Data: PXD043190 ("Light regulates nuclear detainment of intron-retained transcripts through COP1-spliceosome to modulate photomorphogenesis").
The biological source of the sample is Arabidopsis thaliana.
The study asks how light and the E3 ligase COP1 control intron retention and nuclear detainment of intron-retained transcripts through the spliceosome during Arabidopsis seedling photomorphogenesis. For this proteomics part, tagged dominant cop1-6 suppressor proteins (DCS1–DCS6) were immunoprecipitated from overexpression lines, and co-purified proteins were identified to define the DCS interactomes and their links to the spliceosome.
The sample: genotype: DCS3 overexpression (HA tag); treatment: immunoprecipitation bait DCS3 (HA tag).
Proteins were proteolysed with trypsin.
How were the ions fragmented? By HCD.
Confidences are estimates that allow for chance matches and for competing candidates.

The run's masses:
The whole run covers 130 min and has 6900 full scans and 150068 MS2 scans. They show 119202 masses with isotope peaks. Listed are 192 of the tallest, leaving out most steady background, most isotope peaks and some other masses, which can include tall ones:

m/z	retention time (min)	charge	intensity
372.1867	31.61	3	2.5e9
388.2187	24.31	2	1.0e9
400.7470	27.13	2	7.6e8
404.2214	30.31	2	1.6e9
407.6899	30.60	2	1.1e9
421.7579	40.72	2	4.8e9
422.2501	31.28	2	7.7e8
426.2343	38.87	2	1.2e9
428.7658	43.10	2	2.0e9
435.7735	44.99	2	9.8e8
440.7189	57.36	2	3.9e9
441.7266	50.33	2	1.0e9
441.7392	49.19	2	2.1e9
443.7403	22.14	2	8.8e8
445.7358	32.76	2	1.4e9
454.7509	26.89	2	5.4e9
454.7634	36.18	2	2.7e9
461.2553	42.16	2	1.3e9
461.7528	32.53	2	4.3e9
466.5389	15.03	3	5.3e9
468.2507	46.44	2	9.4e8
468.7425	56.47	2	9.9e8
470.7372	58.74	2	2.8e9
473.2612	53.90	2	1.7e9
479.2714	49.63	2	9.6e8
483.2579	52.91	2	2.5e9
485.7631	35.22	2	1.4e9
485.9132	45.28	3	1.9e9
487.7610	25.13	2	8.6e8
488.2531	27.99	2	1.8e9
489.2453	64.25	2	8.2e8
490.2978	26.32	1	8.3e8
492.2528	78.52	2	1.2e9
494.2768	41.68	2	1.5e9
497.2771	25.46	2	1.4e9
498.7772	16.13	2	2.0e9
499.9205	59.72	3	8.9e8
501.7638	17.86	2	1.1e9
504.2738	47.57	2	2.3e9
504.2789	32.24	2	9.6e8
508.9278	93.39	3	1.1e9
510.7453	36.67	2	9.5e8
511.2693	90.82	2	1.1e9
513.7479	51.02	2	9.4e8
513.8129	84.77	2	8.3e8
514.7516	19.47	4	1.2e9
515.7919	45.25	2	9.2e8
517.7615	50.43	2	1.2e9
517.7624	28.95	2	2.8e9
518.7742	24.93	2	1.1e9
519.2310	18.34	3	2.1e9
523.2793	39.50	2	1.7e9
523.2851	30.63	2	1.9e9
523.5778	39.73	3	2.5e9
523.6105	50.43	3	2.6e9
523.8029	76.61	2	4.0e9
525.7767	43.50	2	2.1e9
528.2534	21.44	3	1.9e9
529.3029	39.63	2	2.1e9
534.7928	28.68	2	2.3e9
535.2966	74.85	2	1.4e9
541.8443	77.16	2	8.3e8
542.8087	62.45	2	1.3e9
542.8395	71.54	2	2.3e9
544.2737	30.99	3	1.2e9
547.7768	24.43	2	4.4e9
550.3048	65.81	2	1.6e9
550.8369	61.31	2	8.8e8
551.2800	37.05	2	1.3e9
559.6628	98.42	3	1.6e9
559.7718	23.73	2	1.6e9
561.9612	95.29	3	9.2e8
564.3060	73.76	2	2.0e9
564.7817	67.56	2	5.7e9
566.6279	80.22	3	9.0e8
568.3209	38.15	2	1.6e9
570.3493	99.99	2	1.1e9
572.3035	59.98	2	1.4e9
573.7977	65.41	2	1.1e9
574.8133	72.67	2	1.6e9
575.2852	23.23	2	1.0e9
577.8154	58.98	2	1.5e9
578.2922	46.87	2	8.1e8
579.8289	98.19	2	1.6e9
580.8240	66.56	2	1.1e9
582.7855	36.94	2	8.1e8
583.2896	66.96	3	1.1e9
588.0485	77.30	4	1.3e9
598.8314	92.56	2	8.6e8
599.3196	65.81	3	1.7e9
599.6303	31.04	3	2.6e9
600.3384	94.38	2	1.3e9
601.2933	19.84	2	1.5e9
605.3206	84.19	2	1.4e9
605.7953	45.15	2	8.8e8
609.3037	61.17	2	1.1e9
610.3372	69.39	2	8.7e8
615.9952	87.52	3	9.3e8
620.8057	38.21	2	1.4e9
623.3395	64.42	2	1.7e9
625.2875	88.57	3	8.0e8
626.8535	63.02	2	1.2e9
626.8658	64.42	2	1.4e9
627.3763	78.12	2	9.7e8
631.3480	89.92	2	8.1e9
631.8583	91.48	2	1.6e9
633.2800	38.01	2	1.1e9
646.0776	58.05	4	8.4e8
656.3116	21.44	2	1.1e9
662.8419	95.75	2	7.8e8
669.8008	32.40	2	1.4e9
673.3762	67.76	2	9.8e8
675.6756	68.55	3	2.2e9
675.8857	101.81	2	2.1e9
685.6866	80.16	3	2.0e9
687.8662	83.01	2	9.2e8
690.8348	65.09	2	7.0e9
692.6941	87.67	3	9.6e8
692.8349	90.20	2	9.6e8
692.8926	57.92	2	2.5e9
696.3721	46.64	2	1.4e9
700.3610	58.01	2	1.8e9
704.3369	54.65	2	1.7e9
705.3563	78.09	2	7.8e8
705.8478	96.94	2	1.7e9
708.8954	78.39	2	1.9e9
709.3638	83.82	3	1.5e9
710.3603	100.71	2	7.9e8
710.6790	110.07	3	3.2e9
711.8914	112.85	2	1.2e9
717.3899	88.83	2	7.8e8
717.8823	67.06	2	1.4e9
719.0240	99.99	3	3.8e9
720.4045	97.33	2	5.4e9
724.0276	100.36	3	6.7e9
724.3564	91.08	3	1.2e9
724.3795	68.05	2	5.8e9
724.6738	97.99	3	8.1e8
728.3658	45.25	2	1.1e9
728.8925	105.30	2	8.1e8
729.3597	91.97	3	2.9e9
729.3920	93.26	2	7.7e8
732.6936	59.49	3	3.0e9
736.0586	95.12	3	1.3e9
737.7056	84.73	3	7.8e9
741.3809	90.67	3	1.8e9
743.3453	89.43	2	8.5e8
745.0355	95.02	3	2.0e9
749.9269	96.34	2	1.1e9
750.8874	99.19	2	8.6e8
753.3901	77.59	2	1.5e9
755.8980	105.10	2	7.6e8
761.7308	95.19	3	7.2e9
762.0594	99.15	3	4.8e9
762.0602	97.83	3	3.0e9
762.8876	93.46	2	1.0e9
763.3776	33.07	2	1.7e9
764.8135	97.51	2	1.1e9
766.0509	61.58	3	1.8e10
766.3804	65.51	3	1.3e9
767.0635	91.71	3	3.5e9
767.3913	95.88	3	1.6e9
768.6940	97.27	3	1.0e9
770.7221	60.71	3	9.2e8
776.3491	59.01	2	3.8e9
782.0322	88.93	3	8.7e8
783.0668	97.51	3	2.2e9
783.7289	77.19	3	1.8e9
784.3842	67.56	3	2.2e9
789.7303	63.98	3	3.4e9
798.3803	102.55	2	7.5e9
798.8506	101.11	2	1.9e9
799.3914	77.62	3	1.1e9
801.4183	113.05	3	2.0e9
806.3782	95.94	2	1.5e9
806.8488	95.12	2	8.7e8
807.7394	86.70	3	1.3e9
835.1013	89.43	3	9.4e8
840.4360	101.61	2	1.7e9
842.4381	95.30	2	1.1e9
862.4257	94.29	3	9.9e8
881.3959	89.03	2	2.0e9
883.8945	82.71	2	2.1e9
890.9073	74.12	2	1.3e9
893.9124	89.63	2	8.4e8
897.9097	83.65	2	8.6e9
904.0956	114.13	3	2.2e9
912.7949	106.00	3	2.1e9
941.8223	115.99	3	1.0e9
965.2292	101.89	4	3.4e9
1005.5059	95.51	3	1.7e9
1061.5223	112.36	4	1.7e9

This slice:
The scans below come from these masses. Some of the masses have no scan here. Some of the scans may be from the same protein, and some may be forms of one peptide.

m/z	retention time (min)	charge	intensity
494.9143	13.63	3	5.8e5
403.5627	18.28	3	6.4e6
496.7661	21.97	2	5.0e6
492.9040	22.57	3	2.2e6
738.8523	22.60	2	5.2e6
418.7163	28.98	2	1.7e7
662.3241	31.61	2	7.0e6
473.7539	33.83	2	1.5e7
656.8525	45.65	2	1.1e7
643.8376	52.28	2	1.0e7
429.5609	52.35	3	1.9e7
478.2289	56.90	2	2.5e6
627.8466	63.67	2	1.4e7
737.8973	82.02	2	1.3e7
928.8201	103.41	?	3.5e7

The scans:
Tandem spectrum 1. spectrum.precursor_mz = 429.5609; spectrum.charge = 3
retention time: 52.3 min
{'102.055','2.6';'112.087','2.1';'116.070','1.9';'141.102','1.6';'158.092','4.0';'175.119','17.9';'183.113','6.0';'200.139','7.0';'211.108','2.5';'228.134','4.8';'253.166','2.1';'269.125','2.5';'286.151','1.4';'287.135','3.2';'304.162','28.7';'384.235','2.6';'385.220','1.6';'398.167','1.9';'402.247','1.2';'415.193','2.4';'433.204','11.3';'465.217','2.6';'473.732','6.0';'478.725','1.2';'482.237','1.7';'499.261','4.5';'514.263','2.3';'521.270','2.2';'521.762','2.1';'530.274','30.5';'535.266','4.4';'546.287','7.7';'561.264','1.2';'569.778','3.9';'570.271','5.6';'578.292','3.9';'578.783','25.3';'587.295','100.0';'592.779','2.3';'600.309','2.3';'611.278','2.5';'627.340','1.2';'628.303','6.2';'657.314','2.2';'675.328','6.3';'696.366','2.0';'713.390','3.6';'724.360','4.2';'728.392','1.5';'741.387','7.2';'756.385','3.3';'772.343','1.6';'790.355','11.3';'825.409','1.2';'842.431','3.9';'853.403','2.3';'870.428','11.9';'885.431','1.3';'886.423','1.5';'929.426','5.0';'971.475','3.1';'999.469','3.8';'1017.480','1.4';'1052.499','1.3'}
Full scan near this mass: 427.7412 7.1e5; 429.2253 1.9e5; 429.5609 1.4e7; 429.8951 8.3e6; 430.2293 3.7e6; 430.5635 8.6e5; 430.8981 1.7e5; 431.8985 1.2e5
Peak annotations:
y1	175.119
y2	304.162
y3	433.204
y4	546.287
y5	675.328
y6	790.355
y7²⁺	473.732
y8²⁺	530.274
y9²⁺	587.295
b2	228.134
b6	741.387
y1-NH3	158.092
y2-H2O	286.151
y2-NH3	287.135
y3-H2O	415.193
y5-H2O	657.314
y6-H2O	772.343
y7-NH3	929.426
y7-NH3²⁺	465.217
y8-H2O²⁺	521.270
y8-NH3²⁺	521.762
y9-H2O²⁺	578.292
y9-NH3²⁺	578.783
b2-NH3	211.108
b6-NH3	724.360
a2	200.139
a6	713.390
NLR internal	384.235
LRD internal	385.220
NLRD internal	499.261
LRDE internal	514.263
E immonium	102.055
R-NH3 immonium	112.087
Assignment: INLRDELEER (0.99)
Source protein: Cwf15 / Cwc15 cell cycle control family protein (EMB2769, Q9LK52)

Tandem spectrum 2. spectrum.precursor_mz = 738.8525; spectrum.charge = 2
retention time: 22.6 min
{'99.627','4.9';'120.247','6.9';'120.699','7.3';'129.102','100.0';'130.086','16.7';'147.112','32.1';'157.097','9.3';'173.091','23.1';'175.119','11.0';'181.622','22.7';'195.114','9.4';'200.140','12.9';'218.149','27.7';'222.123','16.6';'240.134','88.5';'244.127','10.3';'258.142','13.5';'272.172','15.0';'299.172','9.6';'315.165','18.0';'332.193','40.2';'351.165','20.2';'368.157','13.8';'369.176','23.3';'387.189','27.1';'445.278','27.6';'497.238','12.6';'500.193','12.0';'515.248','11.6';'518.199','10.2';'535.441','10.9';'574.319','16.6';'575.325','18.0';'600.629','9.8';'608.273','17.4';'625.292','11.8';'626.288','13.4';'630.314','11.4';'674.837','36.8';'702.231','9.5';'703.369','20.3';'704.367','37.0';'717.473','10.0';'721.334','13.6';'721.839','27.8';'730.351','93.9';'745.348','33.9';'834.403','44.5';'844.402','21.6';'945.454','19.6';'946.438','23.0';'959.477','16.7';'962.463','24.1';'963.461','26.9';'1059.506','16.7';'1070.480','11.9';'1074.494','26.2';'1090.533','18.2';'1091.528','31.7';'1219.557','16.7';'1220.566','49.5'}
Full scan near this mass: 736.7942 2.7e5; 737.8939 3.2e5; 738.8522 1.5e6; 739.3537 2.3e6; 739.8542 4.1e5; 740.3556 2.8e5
Peak annotations:
y1	147.112
y2	218.149
y3	332.193
y4	445.278
y5	574.319
y6	703.369
y7	834.403
y8	962.463
y9	1090.533
y10	1219.557
b2	258.142
b3	387.189
b4	515.248
y1-H2O	129.102
y1-NH3	130.086
y2-H2O	200.140
y3-NH3	315.165
b2-H2O	240.134
b3-H2O	369.176
b4-H2O	497.238
b5-H2O	625.292
b5-NH3	626.288
prec-NH3²⁺	730.351
LNA internal	299.172
y8 isotope	963.461
Assignment: EKEQQMEELNAK (0.99)
Source protein: Cwf15 / Cwc15 cell cycle control family protein (EMB2769, Q9LK52)

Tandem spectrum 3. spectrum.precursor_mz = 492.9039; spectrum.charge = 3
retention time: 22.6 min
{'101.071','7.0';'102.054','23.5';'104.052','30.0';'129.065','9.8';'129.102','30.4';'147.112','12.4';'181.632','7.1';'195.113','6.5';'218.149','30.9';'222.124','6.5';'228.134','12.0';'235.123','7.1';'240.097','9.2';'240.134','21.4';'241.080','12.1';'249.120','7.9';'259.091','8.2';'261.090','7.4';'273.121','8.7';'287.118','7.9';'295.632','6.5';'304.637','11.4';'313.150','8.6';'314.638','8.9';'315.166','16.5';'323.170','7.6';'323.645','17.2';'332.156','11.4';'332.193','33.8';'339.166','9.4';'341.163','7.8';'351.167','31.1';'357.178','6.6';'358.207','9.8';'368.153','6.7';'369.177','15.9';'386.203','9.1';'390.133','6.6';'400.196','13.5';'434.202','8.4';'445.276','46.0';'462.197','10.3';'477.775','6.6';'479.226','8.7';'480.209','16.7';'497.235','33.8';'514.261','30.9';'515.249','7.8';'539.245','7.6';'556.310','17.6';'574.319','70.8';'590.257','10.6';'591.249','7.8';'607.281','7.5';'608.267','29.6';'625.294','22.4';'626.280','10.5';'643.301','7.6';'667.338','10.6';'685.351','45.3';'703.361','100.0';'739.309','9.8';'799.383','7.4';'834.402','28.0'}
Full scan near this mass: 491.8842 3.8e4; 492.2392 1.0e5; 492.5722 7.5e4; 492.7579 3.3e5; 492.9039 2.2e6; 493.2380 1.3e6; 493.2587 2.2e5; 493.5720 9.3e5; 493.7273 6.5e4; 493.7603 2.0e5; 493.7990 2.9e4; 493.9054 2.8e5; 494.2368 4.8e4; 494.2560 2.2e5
Same neutral mass as scan 2, at another charge and at about the same time. The peaks in common include that scan's b4, y1, y2, y3, y4, y5, y6 and y7.
Peak annotations:
y1	147.112
y2	218.149
y3	332.193
y4	445.276
y5	574.319
y6	703.361
y7	834.402
b4	515.249
b5	643.301
y1-H2O	129.102
y3-NH3	315.166
y5-H2O	556.310
y6-H2O	685.351
b2-H2O	240.134
b3-H2O	369.177
b4-H2O	497.235
b4-H2O²⁺	249.120
b5-H2O	625.294
b5-NH3	626.280
b5-H2O²⁺	313.150
a1	102.054
LN internal	228.134
EE-H2O internal	241.080
EE internal	259.091
ME internal	261.090
ELN-H2O internal	339.166
ELN internal	357.178
KEQ internal	386.203
MEE internal	390.133
KEQQ internal	514.261
Q immonium	101.071
M immonium	104.052
Assignment: EKEQQMEELNAK (0.99)
Source protein: Cwf15 / Cwc15 cell cycle control family protein (EMB2769, Q9LK52)

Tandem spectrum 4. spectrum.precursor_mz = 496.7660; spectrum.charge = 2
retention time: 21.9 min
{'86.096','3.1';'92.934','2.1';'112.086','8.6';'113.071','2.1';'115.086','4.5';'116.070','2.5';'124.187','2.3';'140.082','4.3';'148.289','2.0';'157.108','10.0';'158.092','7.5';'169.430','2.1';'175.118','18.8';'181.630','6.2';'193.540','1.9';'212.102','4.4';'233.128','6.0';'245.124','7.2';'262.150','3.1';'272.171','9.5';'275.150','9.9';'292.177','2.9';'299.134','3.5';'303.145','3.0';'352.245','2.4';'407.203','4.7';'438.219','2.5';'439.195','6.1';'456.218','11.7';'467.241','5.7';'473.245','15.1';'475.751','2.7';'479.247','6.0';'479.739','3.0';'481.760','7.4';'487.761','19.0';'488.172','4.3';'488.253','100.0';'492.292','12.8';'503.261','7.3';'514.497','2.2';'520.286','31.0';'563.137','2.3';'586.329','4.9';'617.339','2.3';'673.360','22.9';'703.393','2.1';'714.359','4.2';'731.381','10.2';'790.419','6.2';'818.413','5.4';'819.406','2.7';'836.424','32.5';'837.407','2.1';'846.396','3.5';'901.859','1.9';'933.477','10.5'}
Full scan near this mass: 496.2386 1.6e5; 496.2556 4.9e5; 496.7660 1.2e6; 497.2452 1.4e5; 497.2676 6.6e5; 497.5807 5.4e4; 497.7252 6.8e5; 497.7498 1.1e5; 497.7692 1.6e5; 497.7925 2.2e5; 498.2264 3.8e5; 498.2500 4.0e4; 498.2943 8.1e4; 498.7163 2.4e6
Peak annotations:
y1	175.118
y2	262.150
y4	473.245
y5	586.329
y6	673.360
y7	836.424
b3	407.203
b4	520.286
b5	617.339
b6	731.381
b7	818.413
y1-H2O	157.108
y1-NH3	158.092
y2-NH3	245.124
y4-NH3	456.218
b2-NH3	303.145
b4-NH3	503.261
b6-NH3	714.359
a2	292.177
a4	492.292
a7	790.419
prec-H2O²⁺	487.761
prec-NH3²⁺	488.253
PN internal	212.102
PNS internal	299.134
L/I immonium	86.096
R-NH3 immonium	112.086
Assignment: RYSLPNSR (0.99)
Source protein: ATP-dependent Clp protease proteolytic subunit 5, chloroplastic (CLPP5, Q9S834)

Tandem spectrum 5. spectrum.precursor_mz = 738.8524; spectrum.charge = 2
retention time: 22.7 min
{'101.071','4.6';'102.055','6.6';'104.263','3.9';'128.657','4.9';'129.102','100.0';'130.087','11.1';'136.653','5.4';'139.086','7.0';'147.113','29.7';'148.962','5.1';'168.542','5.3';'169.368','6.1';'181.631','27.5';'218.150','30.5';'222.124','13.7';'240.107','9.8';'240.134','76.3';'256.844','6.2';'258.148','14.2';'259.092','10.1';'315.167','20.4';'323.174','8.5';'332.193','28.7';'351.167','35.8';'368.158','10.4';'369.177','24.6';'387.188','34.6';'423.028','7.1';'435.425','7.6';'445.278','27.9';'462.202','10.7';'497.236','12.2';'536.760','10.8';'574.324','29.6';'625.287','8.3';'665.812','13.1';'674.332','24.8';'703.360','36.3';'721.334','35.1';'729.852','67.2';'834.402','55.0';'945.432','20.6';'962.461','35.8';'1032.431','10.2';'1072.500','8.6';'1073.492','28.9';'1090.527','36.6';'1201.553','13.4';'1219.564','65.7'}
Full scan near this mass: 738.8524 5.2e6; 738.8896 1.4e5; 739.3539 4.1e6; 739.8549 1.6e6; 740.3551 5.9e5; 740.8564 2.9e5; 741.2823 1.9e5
Same precursor as scan 2 and at about the same time. The peaks in common include that scan's y3, y4, y5, y6, y7, y8, y9 and y10.
Peak annotations:
y1	147.113
y2	218.150
y3	332.193
y4	445.278
y5	574.324
y6	703.360
y7	834.402
y8	962.461
y9	1090.527
y10	1219.564
y11²⁺	674.332
b2	258.148
b3	387.188
b8	1032.431
y1-H2O	129.102
y1-NH3	130.087
y3-NH3	315.167
y8-NH3	945.432
y9-H2O	1072.500
y9-NH3	1073.492
y9-H2O²⁺	536.760
y10-H2O	1201.553
b2-H2O	240.134
b3-H2O	369.177
b4-H2O	497.236
b5-H2O	625.287
a1	102.055
prec-H2O²⁺	729.852
EE internal	259.092
Q immonium	101.071
Assignment: EKEQQMEELNAK (0.99)
Source protein: Cwf15 / Cwc15 cell cycle control family protein (EMB2769, Q9LK52)

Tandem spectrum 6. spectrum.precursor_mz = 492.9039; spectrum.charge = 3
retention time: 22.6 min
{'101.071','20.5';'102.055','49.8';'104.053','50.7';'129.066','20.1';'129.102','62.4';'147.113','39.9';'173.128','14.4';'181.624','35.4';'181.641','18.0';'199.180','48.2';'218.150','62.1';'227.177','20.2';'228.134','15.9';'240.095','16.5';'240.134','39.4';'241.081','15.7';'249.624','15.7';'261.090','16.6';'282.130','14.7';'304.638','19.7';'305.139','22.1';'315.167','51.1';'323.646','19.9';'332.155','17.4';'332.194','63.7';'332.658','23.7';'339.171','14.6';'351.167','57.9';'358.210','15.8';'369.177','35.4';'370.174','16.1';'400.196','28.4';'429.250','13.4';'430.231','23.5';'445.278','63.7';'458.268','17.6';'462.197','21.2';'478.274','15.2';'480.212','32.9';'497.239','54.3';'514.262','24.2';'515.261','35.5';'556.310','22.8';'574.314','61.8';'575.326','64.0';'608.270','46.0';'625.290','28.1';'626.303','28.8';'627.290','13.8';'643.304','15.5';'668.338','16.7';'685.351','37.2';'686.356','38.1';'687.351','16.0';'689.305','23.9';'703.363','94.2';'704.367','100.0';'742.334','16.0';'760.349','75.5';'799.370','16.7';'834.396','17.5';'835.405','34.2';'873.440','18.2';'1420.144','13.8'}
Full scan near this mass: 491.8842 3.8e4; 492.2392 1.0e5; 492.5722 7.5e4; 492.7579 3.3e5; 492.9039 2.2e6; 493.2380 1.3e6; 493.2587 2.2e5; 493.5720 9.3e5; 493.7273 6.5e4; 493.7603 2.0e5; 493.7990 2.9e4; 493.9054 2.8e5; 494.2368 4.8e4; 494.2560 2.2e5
The same precursor as scan 3 and at about the same time. The peaks in common include scan 3's b5, y1, y2, y3, y4, y5, y6 and y7.
Peak annotations:
y1	147.113
y2	218.150
y3	332.194
y4	445.278
y5	574.314
y6	703.363
y7	834.396
b5	643.304
y1-H2O	129.102
y3-NH3	315.167
y5-H2O	556.310
y6-H2O	685.351
b2-H2O	240.134
b3-H2O	369.177
b4-H2O	497.239
b5-H2O	625.290
a1	102.055
KEQQ internal	514.262
Q immonium	101.071
M immonium	104.053
Assignment: EKEQQMEELNAK (0.99)
Source protein: Cwf15 / Cwc15 cell cycle control family protein (EMB2769, Q9LK52)

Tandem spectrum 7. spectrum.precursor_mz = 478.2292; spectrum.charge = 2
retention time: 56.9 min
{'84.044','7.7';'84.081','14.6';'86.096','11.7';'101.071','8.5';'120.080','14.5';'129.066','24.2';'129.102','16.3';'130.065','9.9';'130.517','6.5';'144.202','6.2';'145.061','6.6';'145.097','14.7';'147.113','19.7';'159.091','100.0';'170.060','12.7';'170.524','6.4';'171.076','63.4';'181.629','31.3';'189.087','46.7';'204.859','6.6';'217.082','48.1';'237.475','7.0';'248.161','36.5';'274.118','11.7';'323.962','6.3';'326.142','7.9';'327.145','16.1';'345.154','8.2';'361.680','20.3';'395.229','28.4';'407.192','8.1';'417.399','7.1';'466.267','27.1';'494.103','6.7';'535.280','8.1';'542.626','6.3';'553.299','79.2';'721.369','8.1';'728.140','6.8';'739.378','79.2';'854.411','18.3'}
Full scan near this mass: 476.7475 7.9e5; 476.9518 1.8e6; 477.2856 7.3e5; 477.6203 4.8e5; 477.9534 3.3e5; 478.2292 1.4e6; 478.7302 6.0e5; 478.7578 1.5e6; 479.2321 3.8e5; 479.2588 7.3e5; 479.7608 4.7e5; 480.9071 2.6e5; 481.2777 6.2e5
Peak annotations:
y1	147.113
y2	248.161
y3	395.229
y4	466.267
y5	553.299
y6	739.378
y7	854.411
b2	217.082
y1-H2O	129.102
y6-H2O	721.369
y6-NH3²⁺	361.680
a2	189.087
WS internal	274.118
WSA-H2O internal	327.145
WSA internal	345.154
SAFT internal	407.192
K-NH3 immonium	84.081
F immonium	120.080
W immonium	159.091
Assignment: TDWSAFTK (0.99)
Source protein: GTP-binding protein At2g22870 (EMB2001, O81004)

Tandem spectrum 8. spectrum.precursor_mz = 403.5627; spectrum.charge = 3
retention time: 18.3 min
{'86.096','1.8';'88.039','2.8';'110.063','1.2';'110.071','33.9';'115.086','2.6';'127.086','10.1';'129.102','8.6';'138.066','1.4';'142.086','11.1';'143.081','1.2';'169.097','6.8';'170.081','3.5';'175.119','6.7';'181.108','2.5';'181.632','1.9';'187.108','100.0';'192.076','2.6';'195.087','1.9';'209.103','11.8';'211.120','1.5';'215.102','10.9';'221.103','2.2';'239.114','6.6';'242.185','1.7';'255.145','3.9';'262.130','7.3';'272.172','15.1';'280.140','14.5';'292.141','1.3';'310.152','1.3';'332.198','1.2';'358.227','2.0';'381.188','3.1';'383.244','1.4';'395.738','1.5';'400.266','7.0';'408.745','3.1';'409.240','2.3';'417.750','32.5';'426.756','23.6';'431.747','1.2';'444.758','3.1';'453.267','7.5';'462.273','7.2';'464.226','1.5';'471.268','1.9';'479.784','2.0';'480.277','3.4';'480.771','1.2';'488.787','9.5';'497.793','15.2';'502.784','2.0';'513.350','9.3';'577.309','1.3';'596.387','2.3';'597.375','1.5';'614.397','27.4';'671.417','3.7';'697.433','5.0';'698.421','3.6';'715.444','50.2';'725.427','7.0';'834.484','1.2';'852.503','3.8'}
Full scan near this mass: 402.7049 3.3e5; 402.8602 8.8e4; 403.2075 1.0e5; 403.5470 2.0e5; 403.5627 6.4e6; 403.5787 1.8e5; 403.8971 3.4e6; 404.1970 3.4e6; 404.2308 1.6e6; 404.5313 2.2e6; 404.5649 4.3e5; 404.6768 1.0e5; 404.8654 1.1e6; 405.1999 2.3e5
Peak annotations:
y1	175.119
y2	272.172
y3	400.266
y4	513.350
y5	614.397
y6	715.444
y6²⁺	358.227
y7	852.503
y7²⁺	426.756
y8²⁺	462.273
y9²⁺	497.793
y9³⁺	332.198
b2	215.102
y2-NH3	255.145
y3-NH3	383.244
y5-H2O	596.387
y5-NH3	597.375
y6-H2O	697.433
y6-NH3	698.421
y7-H2O²⁺	417.750
y8-H2O²⁺	453.267
y9-H2O²⁺	488.787
a1	88.039
a2	187.108
AA-CO internal	115.086
AA internal	143.081
AH-CO internal	181.108
AH internal	209.103
HT-CO internal	211.120
HT-H2O internal	221.103
HT internal	239.114
LK internal	242.185
AAH internal	280.140
AHT-H2O internal	292.141
AHT internal	310.152
AAHT internal	381.188
L/I immonium	86.096
H immonium	110.071
Assignment: DVAAHTTLKPR (0.99)
Source protein: Cwf15 / Cwc15 cell cycle control family protein (EMB2769, Q9LK52)

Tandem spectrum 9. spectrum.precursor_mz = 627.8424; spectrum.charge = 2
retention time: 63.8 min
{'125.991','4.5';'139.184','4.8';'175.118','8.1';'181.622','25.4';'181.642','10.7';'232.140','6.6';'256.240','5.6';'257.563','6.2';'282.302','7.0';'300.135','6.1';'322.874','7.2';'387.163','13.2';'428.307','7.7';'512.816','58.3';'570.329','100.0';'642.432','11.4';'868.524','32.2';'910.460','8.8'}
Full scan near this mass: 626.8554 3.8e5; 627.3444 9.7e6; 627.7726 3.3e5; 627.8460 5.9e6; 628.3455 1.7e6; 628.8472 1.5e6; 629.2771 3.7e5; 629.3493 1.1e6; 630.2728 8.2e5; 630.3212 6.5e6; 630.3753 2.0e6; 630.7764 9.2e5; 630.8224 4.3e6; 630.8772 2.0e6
Peak annotations:
y1	175.118
y2	232.140
y6	642.432
y8	868.524
y9²⁺	512.816
y10²⁺	570.329
b3	387.163
b8	910.460
Assignment: DDRPEIAILGR (0.99)
Source protein: GTP-binding protein At2g22870 (EMB2001, O81004)

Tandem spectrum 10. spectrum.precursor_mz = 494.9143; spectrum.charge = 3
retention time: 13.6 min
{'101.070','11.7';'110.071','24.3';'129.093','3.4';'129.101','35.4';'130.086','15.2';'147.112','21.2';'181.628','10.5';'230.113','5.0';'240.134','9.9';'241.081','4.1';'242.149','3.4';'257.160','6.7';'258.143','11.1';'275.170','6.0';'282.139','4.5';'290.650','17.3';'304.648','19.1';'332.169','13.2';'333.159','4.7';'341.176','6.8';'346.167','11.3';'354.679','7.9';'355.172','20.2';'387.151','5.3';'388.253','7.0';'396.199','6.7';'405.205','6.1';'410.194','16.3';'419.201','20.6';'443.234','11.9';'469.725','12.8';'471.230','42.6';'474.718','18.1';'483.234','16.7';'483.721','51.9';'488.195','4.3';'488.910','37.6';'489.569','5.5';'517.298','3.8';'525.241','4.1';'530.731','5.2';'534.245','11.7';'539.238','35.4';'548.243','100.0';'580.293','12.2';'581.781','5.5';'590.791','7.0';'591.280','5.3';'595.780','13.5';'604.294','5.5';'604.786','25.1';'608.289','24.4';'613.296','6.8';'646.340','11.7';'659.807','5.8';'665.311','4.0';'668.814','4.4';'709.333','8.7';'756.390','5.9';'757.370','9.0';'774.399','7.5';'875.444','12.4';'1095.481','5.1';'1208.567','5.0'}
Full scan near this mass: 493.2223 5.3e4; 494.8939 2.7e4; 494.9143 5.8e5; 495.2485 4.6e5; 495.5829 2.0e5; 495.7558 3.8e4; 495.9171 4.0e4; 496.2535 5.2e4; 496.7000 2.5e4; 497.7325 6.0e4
Peak annotations:
y1	147.112
y2	275.170
y3	388.253
y4	517.298
y5	646.340
y6	774.399
y7	875.444
b4	471.230
b5	608.289
b5²⁺	304.648
b6	709.333
b6²⁺	355.172
b7²⁺	419.201
b8²⁺	483.721
b9	1095.481
b9²⁺	548.243
b10	1208.567
b10²⁺	604.786
b11²⁺	668.814
y1-H2O	129.101
y1-NH3	130.086
y2-H2O	257.160
y2-NH3	258.143
y6-H2O	756.390
y6-NH3	757.370
b6-H2O²⁺	346.167
b7-H2O²⁺	410.194
b8-H2O²⁺	474.718
b9-H2O²⁺	539.238
b10-H2O²⁺	595.780
b11-H2O²⁺	659.807
a4	443.234
a5	580.293
prec-H2O³⁺	488.910
TQ internal	230.113
LQ internal	242.149
QEE internal	387.151
TQEE internal	488.195
Q immonium	101.070
H immonium	110.071
Assignment: REGQHTQEELQK (0.99)
Source protein: Cwf15 / Cwc15 cell cycle control family protein (EMB2769, Q9LK52)

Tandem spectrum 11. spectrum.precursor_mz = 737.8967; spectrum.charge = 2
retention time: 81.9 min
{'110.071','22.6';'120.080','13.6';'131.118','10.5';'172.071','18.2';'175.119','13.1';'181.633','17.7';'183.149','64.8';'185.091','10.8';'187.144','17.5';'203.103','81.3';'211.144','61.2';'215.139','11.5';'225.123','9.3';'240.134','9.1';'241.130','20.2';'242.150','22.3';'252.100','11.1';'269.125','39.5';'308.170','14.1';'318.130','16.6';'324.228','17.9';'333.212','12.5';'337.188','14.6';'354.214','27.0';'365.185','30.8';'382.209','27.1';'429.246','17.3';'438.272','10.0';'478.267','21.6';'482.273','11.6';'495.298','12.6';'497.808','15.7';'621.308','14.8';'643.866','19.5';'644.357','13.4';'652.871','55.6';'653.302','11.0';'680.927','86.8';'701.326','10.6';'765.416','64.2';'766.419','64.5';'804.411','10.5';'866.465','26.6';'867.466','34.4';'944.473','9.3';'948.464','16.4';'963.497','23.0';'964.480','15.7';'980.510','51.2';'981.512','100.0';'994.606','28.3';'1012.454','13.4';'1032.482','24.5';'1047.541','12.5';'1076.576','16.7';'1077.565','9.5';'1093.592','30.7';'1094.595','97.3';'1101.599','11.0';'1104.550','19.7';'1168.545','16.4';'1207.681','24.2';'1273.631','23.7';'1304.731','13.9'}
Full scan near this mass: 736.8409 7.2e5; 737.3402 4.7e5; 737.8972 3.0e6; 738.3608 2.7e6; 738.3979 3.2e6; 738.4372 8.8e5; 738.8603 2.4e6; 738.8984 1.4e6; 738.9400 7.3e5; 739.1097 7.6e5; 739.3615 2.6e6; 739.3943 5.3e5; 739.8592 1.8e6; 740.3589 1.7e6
Peak annotations:
y3	333.212
y7	765.416
y8	866.465
y9	980.510
y10	1093.592
b2	172.071
b3	269.125
b4	382.209
b5	495.298
y10-NH3	1076.576
b3-NH3	252.100
b4-NH3	365.185
b5-NH3	478.267
a3	241.130
a4	354.214
PLL internal	324.228
NPLL internal	438.272
F immonium	120.080
Assignment: GNPLLNTPTSFSVK (0.99)
Source protein: Cwf15 / Cwc15 cell cycle control family protein (EMB2769, Q9LK52)

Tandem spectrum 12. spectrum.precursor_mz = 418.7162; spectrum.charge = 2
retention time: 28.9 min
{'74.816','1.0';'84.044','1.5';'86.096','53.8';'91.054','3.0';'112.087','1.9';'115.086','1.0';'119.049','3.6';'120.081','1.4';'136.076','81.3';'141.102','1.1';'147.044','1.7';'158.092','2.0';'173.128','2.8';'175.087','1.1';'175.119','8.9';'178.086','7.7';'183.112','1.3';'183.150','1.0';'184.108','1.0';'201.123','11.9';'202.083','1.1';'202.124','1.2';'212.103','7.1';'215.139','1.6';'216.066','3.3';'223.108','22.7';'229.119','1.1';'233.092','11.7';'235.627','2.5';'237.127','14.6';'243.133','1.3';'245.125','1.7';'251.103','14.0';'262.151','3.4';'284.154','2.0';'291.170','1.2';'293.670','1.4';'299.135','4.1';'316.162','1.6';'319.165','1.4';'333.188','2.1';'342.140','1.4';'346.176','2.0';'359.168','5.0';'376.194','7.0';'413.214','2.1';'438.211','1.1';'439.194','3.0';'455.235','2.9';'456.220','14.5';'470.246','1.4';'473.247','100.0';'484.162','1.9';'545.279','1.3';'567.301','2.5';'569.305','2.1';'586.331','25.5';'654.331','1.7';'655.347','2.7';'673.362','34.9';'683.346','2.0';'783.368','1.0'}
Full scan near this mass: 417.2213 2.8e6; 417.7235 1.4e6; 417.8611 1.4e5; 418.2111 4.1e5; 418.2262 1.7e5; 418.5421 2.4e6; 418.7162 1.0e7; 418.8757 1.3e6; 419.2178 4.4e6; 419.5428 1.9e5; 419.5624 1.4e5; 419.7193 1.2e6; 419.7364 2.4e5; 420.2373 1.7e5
Against scan 4, this peptide measures about 156.10 Da lighter. Recurring here: that scan's y1, y2, y4, y5 and y6. Moved by the same mass: that scan's b3 to 251.103 (b2 here).
Peak annotations:
y1	175.119
y2	262.151
y3	376.194
y4	473.247
y4²⁺	237.127
y5	586.331
y5²⁺	293.670
y6	673.362
b2	251.103
y1-NH3	158.092
y2-NH3	245.125
y3-NH3	359.168
y4-H2O	455.235
y4-NH3	456.220
y5-NH3	569.305
y6-H2O	655.347
b2-H2O	233.092
b3-H2O	346.176
a2	223.108
SL-CO internal	173.128
SL-H2O internal	183.112
PN-CO internal	184.108
SL internal	201.123
NS internal	202.083
PN internal	212.103
PNS internal	299.135
L/I immonium	86.096
R-NH3 immonium	112.087
Y immonium	136.076
Assignment: YSLPNSR (0.99)
Source protein: ATP-dependent Clp protease proteolytic subunit 5, chloroplastic (CLPP5, Q9S834)

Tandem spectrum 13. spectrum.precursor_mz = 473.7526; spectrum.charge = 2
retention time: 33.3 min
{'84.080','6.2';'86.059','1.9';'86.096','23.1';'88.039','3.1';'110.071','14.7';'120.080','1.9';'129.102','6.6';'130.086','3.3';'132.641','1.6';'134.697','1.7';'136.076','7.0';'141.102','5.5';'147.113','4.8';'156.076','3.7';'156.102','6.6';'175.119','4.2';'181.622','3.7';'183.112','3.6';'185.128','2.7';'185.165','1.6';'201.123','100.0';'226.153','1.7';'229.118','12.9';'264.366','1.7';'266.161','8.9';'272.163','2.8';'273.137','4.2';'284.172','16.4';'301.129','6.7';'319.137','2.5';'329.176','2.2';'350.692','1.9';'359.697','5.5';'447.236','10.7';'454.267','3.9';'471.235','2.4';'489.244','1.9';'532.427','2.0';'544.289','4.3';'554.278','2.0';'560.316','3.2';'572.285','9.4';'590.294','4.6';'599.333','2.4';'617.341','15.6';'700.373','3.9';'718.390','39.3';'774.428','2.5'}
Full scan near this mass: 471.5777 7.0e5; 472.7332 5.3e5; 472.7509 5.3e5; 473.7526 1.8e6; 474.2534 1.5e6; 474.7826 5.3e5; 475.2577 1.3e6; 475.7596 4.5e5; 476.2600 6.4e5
Peak annotations:
y1	147.113
y2	284.172
y3	447.236
y4	560.316
y5	617.341
y6	718.390
y6²⁺	359.697
b2	229.118
y1-H2O	129.102
y1-NH3	130.086
y2-H2O	266.161
y6-H2O	700.373
y6-H2O²⁺	350.692
a1	88.039
a2	201.123
ITG internal	272.163
YH-CO internal	273.137
YH internal	301.129
GIYH internal	471.235
K-NH3 immonium	84.080
L/I immonium	86.096
H immonium	110.071
Y immonium	136.076
Assignment: DITGIYHK (0.99)
Source protein: Polygalacturonate 4-alpha-galacturonosyltransferase (GAUT1, Q9LE59)

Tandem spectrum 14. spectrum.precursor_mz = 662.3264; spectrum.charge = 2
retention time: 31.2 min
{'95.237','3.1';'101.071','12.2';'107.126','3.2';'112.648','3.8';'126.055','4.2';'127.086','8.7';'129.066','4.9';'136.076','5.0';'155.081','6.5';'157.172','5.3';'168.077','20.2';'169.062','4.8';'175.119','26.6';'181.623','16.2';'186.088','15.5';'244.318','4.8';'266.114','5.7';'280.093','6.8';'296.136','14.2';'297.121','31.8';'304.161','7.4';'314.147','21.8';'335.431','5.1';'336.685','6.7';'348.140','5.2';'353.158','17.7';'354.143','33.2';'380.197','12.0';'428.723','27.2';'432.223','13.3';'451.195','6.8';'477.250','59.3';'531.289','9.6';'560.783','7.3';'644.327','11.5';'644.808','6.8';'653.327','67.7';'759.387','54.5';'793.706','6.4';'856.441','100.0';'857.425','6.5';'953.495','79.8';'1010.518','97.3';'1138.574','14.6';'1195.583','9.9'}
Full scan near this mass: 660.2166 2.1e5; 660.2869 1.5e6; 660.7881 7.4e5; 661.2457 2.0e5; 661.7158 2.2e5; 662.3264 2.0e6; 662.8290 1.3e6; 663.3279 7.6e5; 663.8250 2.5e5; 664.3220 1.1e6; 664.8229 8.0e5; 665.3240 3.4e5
Peak annotations:
y1	175.119
y2	304.161
y3	432.223
y4	531.289
y6	759.387
y6²⁺	380.197
y7	856.441
y7²⁺	428.723
y8	953.495
y8²⁺	477.250
y9	1010.518
y10	1138.574
y11	1195.583
b2	186.088
b3	314.147
y10-H2O²⁺	560.783
b2-H2O	168.077
b2-NH3	169.062
b3-H2O	296.136
b3-NH3	297.121
b4-H2O	353.158
b4-NH3	354.143
b5-NH3	451.195
a1	101.071
prec-H2O²⁺	653.327
GP-CO internal	127.086
GP internal	155.081
Assignment: QGQGPPPMVQER (0.99)
Source protein: ATP-dependent Clp protease proteolytic subunit 5, chloroplastic (CLPP5, Q9S834)

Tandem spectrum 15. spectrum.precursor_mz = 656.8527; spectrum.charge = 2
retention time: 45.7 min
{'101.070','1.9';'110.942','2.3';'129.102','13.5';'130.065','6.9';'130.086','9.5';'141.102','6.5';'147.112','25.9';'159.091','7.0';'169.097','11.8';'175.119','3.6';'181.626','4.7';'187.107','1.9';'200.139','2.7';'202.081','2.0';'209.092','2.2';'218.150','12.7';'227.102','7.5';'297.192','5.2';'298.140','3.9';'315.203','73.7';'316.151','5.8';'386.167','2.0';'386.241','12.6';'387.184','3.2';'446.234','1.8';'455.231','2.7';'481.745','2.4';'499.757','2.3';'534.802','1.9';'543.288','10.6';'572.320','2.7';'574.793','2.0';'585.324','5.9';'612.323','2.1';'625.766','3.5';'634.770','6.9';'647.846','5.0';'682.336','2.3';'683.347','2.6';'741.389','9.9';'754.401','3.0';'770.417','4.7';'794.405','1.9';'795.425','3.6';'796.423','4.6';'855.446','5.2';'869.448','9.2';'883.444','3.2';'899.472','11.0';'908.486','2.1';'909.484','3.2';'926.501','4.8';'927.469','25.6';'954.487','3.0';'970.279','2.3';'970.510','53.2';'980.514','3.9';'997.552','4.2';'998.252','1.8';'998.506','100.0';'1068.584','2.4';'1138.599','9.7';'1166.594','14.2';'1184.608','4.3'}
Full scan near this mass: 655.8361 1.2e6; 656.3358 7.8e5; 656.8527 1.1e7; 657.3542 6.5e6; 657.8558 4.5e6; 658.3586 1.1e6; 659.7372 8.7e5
Peak annotations:
y1	147.112
y2	218.150
y3	315.203
y4	386.241
y5	572.320
y7	770.417
y9	997.552
y10	1068.584
y10²⁺	534.802
y11²⁺	585.324
b3	316.151
b4	387.184
b5	543.288
b7	741.389
b8	927.469
b9	998.506
b9²⁺	499.757
b11	1166.594
y1-H2O	129.102
y1-NH3	130.086
y2-H2O	200.139
y3-H2O	297.192
y8-NH3	909.484
b2-H2O	227.102
b3-H2O	298.140
b8-H2O²⁺	455.231
b11-H2O²⁺	574.793
a8	899.472
a9	970.510
a11	1138.599
prec-H2O²⁺	647.846
AP-CO internal	141.102
AP internal	169.097
W immonium	159.091
Assignment: (ac)-TTAARPTWAPAK (0.99)
Source protein: Cwf15 / Cwc15 cell cycle control family protein (EMB2769, Q9LK52)

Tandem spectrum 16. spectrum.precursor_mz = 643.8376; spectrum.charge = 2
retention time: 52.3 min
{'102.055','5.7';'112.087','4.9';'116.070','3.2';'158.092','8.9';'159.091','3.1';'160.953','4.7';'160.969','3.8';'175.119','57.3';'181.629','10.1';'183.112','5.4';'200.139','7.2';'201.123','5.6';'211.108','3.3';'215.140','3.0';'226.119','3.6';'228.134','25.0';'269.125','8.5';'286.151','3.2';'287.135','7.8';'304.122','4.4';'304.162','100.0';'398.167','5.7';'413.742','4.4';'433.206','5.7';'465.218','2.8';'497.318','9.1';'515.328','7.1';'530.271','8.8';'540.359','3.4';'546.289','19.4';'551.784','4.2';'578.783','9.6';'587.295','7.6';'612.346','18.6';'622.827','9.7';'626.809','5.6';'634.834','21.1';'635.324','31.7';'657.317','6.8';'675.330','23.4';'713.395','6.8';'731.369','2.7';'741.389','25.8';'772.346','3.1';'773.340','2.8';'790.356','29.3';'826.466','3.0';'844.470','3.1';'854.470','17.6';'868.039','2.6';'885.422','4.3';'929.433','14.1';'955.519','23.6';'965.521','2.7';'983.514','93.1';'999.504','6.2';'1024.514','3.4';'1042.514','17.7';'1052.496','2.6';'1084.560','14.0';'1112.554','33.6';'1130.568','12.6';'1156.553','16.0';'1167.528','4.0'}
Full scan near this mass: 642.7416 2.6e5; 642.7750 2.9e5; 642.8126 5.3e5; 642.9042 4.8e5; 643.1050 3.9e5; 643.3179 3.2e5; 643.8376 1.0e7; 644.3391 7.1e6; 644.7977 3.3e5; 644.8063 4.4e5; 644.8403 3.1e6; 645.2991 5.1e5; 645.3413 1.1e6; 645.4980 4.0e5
Same neutral mass as scan 1, at another charge and at about the same time. The peaks in common include that scan's y1, y2, y3, y4, y5, y6, y8²⁺ and y9²⁺.
Peak annotations:
y1	175.119
y2	304.162
y3	433.206
y4	546.289
y5	675.330
y6	790.356
y8²⁺	530.271
y9²⁺	587.295
b2	228.134
b4	497.318
b5	612.346
b6	741.389
b7	854.470
b8	983.514
b9	1112.554
y1-NH3	158.092
y2-H2O	286.151
y2-NH3	287.135
y5-H2O	657.317
y6-H2O	772.346
y7-NH3	929.433
y7-NH3²⁺	465.218
y8-NH3	1042.514
y9-NH3	1156.553
y9-NH3²⁺	578.783
b2-NH3	211.108
a2	200.139
a6	713.395
a8	955.519
a9	1084.560
prec-H2O²⁺	634.834
prec-NH3²⁺	635.324
E immonium	102.055
R-NH3 immonium	112.087
Assignment: INLRDELEER (0.99)
Source protein: Cwf15 / Cwc15 cell cycle control family protein (EMB2769, Q9LK52)

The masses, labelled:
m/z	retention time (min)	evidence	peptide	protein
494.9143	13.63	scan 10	REGQHTQEELQK	Cwf15 / Cwc15 cell cycle control family protein (Q9LK52)
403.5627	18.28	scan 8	DVAAHTTLKPR	Cwf15 / Cwc15 cell cycle control family protein (Q9LK52)
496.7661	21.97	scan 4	RYSLPNSR	CLPP5
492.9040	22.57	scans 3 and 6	EKEQQMEELNAK	Cwf15 / Cwc15 cell cycle control family protein (Q9LK52)
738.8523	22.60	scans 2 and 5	EKEQQMEELNAK	Cwf15 / Cwc15 cell cycle control family protein (Q9LK52)
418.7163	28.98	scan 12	YSLPNSR	CLPP5
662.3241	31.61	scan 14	QGQGPPPMVQER	CLPP5
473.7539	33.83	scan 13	DITGIYHK	GAUT1
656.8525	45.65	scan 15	(ac)-TTAARPTWAPAK	Cwf15 / Cwc15 cell cycle control family protein (Q9LK52)
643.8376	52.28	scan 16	INLRDELEER	Cwf15 / Cwc15 cell cycle control family protein (Q9LK52)
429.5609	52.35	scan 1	INLRDELEER	Cwf15 / Cwc15 cell cycle control family protein (Q9LK52)
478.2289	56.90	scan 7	TDWSAFTK	EMB2001
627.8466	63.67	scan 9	DDRPEIAILGR	EMB2001
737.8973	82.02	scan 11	GNPLLNTPTSFSVK	Cwf15 / Cwc15 cell cycle control family protein (Q9LK52)
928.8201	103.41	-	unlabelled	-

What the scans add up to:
- Scans 1, 2, 3, 5, 6, 8, 10, 11, 15 and 16: 6 peptides of Cwf15 / Cwc15 cell cycle control family protein (EMB2769, Q9LK52). These scans cover residues 2-13, 34-66, 157-168 and 175-188 of its 230 residues.
- Scans 4, 12 and 14: 3 peptides of ATP-dependent Clp protease proteolytic subunit 5, chloroplastic (CLPP5, Q9S834). These scans cover residues 100-111 and 207-214 of its 298 residues.
- Scans 7 and 9: 2 peptides of GTP-binding protein At2g22870 (EMB2001, O81004). These scans cover residues 118-128 and 187-194 of its 300 residues.